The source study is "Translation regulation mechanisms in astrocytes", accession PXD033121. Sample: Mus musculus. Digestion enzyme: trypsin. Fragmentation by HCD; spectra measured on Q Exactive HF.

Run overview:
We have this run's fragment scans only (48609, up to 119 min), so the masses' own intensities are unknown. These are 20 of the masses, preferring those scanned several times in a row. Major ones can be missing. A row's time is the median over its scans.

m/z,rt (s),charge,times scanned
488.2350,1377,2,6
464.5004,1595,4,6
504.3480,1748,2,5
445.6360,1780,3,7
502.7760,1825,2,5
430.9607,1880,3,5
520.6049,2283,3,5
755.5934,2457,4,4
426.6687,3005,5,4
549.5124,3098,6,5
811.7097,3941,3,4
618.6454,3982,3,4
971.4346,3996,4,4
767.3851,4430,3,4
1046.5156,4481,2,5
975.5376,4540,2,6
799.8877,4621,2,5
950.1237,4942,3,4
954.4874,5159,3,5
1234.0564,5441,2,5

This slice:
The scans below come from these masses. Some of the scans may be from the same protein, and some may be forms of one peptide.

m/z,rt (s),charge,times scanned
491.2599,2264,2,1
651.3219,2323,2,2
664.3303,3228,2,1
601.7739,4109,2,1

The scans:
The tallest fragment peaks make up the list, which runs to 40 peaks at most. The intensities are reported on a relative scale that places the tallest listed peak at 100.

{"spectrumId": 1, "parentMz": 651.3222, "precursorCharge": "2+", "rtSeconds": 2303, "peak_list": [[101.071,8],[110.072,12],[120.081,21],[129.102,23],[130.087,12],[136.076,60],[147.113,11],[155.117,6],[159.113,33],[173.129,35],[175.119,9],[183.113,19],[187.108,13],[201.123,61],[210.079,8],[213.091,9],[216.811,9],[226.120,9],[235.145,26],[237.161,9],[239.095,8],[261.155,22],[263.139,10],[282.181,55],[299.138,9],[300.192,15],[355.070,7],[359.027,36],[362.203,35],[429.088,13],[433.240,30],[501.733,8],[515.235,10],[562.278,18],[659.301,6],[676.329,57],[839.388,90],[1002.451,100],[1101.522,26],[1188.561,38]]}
Suggested sequence: ISVYYNEATGGK, 0.99
Protein: Tubulin beta-5 chain (Tubb5, P99024)
Fragment annotation: 129.102 y1-H2O+; 130.087 y1-NH3+; 136.076 immonium Y; 147.113 y1+; 173.129 a2+; 183.113 b2-H2O+; 187.108 y2-NH3+; 201.123 b2+; 235.145 internal VY-CO; 261.155 y3+; 263.139 internal VY; 282.181 b3-H2O+; 300.192 b3+; 362.203 y4+; 433.240 y5+; 501.733 y9++; 562.278 y6+; 659.301 y7-NH3+; 676.329 y7+; 839.388 y8+; 1002.451 y9+; 1101.522 y10+; 1188.561 y11+

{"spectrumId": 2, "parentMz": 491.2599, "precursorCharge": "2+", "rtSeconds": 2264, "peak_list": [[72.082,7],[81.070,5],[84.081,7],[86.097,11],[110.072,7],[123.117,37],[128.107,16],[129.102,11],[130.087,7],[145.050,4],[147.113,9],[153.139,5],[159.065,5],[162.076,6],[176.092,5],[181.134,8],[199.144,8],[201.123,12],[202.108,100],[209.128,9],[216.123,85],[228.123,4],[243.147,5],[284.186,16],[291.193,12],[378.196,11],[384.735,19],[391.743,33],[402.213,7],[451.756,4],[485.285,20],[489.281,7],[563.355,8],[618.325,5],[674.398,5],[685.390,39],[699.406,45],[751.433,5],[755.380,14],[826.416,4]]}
Suggested sequence: [+42.0106]-LAHEVGWK, 0.70 / something else, 0.30
Protein: Large ribosomal subunit protein uL13 (Rpl13a, P19253), if the peptide is right
Fragment annotation: 72.082 immonium V; 84.081 immonium K-NH3; 86.097 immonium L/I; 110.072 immonium H; 128.107 a1+; 129.102 y1-H2O+; 130.087 y1-NH3+; 147.113 y1+; 199.144 a2+; 209.128 b2-H2O+; 378.196 y6++; 489.281 y4+; 618.325 y5+; 755.380 y6+; 826.416 y7+

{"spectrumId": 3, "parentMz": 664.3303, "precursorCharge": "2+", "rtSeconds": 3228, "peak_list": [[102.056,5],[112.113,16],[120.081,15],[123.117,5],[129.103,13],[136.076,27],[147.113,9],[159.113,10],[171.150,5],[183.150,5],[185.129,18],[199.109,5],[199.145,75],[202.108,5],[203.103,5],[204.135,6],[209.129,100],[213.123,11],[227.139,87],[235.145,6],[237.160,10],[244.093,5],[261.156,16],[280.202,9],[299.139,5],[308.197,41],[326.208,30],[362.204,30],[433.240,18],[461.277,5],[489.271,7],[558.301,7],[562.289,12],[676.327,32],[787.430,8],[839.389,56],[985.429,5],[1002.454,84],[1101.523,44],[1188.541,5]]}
Compared with scan 1, the neutral mass is about 26.02 Da heavier. Shared peaks include scan 1's y3+, y4+, y5+, y6+, y7+, y8+, y9+ and y10+. Moved by the same mass: that scan's b2+ to 227.139, b3+ to 326.208.
Suggested sequence: [+26.0157]-ISVYYNEATGGK, 0.85 / something else, 0.15
Protein: Tubulin beta-5 chain (Tubb5, P99024)
Fragment annotation: 102.056 immonium E; 112.113 a1+; 129.103 y1-H2O+; 136.076 immonium Y; 147.113 y1+; 199.145 a2+; 204.135 y2+; 209.129 b2-H2O+; 227.139 b2+; 244.093 internal NE; 261.156 y3+; 308.197 b3-H2O+; 326.208 b3+; 362.204 y4+; 433.240 y5+; 461.277 a4+; 489.271 b4+; 562.289 y6+; 676.327 y7+; 839.389 y8+; 985.429 y9-NH3+; 1002.454 y9+; 1101.523 y10+

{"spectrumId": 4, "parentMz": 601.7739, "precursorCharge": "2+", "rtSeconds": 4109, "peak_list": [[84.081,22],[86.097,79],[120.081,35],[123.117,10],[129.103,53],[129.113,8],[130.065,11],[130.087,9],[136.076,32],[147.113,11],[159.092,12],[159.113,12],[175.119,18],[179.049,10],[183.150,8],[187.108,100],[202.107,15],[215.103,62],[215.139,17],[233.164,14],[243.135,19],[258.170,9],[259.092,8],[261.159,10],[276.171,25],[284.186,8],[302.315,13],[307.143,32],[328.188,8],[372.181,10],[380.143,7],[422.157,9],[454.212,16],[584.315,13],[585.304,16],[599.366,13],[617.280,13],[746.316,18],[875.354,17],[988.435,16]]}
Suggested sequence: DVIEEYFKC[+57.0215], 0.99
Protein: Small ribosomal subunit protein eS12 (Rps12, P63323)
Fragment annotation: 84.081 immonium K-NH3; 86.097 immonium L/I; 120.081 immonium F; 136.076 immonium Y; 179.049 y1+; 187.108 a2+; 215.103 b2+; 215.139 internal IE-CO; 243.135 internal IE; 259.092 internal EE; 276.171 internal FK; 307.143 y2+; 328.188 b3+; 422.157 internal EEY; 454.212 y3+; 617.280 y4+; 746.316 y5+; 875.354 y6+; 988.435 y7+

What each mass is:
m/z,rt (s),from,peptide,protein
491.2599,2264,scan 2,[+42.0106]-LAHEVGWK (uncertain),"Rpl13a, if the peptide is right"
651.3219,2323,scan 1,ISVYYNEATGGK,Tubb5
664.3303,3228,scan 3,[+26.0157]-ISVYYNEATGGK,Tubb5
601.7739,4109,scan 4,DVIEEYFKC[+57.0215],Rps12